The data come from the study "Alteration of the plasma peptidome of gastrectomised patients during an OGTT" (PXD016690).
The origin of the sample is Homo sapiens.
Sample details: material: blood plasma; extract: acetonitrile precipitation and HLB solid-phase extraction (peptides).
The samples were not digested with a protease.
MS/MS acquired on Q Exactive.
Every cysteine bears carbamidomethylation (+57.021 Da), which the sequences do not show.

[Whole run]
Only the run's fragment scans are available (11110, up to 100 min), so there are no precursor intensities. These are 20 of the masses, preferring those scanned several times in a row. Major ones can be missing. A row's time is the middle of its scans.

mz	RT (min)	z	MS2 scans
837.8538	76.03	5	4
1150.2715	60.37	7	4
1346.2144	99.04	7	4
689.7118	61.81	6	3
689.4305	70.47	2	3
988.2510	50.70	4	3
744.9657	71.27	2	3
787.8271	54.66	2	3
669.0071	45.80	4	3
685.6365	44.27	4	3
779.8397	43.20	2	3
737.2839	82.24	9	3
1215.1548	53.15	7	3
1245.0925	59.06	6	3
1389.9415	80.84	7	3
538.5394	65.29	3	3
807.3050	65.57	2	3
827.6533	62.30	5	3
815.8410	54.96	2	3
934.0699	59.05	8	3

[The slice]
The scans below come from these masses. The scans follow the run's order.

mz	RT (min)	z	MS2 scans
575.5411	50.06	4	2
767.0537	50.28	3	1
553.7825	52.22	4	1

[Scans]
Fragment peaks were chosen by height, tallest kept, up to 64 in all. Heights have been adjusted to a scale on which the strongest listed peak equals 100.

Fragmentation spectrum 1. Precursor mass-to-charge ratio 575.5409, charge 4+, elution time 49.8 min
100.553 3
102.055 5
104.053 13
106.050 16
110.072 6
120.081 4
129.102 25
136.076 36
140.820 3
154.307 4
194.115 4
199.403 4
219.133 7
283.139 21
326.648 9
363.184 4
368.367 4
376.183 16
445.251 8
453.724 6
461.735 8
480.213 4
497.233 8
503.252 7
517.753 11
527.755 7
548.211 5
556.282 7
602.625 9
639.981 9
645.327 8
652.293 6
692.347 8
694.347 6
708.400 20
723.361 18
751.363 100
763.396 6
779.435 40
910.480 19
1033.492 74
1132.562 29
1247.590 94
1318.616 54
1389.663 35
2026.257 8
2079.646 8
Peak labels: 106.050 -> y1 +S | 219.133 -> y2 +I | 708.400 -> y6 | 779.435 -> y7 +A | 910.480 -> y8 +M | 652.293 -> b5 | 326.648 -> b5++ | 751.363 -> b6 +V | 376.183 -> b6++ | 1033.492 -> b9 +PGQ | 1132.562 -> b10 +V | 1247.590 -> b11 +D | 1318.616 -> b12 +A | 1389.663 -> b13 +A | 639.981 -> b18+++ | 694.347 -> b19+++ +Y | 723.361 -> a6 | 283.139 -> int PGQ | 497.233 -> int PGQVD | 104.053 -> immonium M | 110.072 -> immonium H | 136.076 -> immonium Y
Sequence: RDWHGVPGQVDAAMAGRIYIS (confidence 99%)

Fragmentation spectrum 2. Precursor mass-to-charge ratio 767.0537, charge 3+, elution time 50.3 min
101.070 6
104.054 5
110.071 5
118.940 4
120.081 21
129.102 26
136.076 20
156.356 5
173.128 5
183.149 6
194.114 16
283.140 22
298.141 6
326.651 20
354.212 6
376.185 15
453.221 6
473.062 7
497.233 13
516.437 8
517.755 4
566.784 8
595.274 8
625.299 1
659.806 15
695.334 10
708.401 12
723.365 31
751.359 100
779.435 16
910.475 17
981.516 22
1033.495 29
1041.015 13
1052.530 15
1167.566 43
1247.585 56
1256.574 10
Same neutral mass as scan 1, in a different charge state and at about the same time. The peaks in common include scan 1's b5++, b6, b6++, b9, b11, y6, y7 and y8.
Peak labels: 708.401 -> y6 | 779.435 -> y7 +A | 910.475 -> y8 +M | 981.516 -> y9 +A | 1167.566 -> y11 +DA | 595.274 -> b4 | 298.141 -> b4++ | 326.651 -> b5++ +G | 751.359 -> b6 +V | 376.185 -> b6++ | 453.221 -> b8++ +PG | 1033.495 -> b9 +Q | 566.784 -> b10++ +V | 1247.585 -> b11 +D | 659.806 -> b12++ +A | 695.334 -> b13++ +A | 1041.015 -> b19++ | 723.365 -> a6 | 283.140 -> int PGQ | 497.233 -> int PGQVD | 101.070 -> immonium Q | 104.054 -> immonium M | 110.071 -> immonium H | 136.076 -> immonium Y
Sequence: RDWHGVPGQVDAAMAGRIYIS (confidence 99%)

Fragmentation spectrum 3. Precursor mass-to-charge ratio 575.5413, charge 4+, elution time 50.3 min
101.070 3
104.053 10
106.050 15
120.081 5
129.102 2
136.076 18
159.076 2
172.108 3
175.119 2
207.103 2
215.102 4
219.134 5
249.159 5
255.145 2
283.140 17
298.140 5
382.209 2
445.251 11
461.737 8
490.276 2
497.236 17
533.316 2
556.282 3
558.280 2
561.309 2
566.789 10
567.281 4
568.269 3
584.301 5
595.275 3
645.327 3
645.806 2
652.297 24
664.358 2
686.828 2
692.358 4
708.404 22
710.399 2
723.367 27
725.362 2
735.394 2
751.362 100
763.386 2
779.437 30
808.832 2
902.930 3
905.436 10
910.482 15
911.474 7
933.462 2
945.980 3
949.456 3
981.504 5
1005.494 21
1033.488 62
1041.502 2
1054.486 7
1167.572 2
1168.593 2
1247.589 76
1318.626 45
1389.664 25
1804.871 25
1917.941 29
Same precursor as scan 1. Shared peaks include scan 1's b11, b12, b13, y1, y2, y6, y7 and y8.
Peak labels: 106.050 -> y1 +S | 219.134 -> y2 +I | 708.404 -> y6 | 779.437 -> y7 +A | 910.482 -> y8 +M | 981.504 -> y9 +A | 1167.572 -> y11 +DA | 584.301 -> y11++ | 595.275 -> b4 | 298.140 -> b4++ | 652.297 -> b5 +G | 751.362 -> b6 +V | 905.436 -> b8 +PG | 1033.488 -> b9 +Q | 566.789 -> b10++ +V | 1247.589 -> b11 +D | 1318.626 -> b12 +A | 1389.664 -> b13 +A | 1804.871 -> b17 | 902.930 -> b17++ | 1917.941 -> b18 +I | 1005.494 -> y19-H2O++ | 558.280 -> b10-NH3++ | 686.828 -> b13-NH3++ | 567.281 -> a4 | 723.367 -> a6 | 215.102 -> int VD | 283.140 -> int PGQ | 382.209 -> int VPGQ | 490.276 -> int GRIY | 497.236 -> int PGQVD | 568.269 -> int PGQVDA | 101.070 -> immonium Q | 104.053 -> immonium M | 136.076 -> immonium Y
Sequence: RDWHGVPGQVDAAMAGRIYIS (confidence 99%)

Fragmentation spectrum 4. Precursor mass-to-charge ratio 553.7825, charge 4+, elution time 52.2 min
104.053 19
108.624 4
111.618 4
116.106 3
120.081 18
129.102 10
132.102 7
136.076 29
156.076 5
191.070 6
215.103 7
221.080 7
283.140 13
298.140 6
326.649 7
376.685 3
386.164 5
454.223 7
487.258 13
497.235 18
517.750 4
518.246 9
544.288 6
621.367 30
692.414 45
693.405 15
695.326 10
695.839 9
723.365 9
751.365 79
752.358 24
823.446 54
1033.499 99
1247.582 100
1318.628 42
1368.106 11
Compared with scan 1, the neutral mass is about 87.03 Da lighter. The peaks in common include that scan's b5++, b6, b9, b11 and b12. Shifted by that mass: scan 1's y2 to 132.102 (y1 here), y6 to 621.367 (y5 here), y7 to 692.414 (y6 here), y8 to 823.446 (y7 here).
Peak labels: 132.102 -> y1 +I | 621.367 -> y5 | 692.414 -> y6 +A | 823.446 -> y7 +M | 298.140 -> b4++ | 326.649 -> b5++ +G | 751.365 -> b6 +V | 1033.499 -> b9 +PGQ | 1247.582 -> b11 +VD | 1318.628 -> b12 +A | 695.326 -> b13++ +A | 752.358 -> b14-NH3++ | 723.365 -> a6 | 215.103 -> int VD | 283.140 -> int PGQ | 497.235 -> int PGQVD | 104.053 -> immonium M | 136.076 -> immonium Y
Sequence: RDWHGVPGQVDAAMAGRIYI (confidence 99%)

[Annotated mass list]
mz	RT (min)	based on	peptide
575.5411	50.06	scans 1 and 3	RDWHGVPGQVDAAMAGRIYIS
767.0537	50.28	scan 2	RDWHGVPGQVDAAMAGRIYIS
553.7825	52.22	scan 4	RDWHGVPGQVDAAMAGRIYI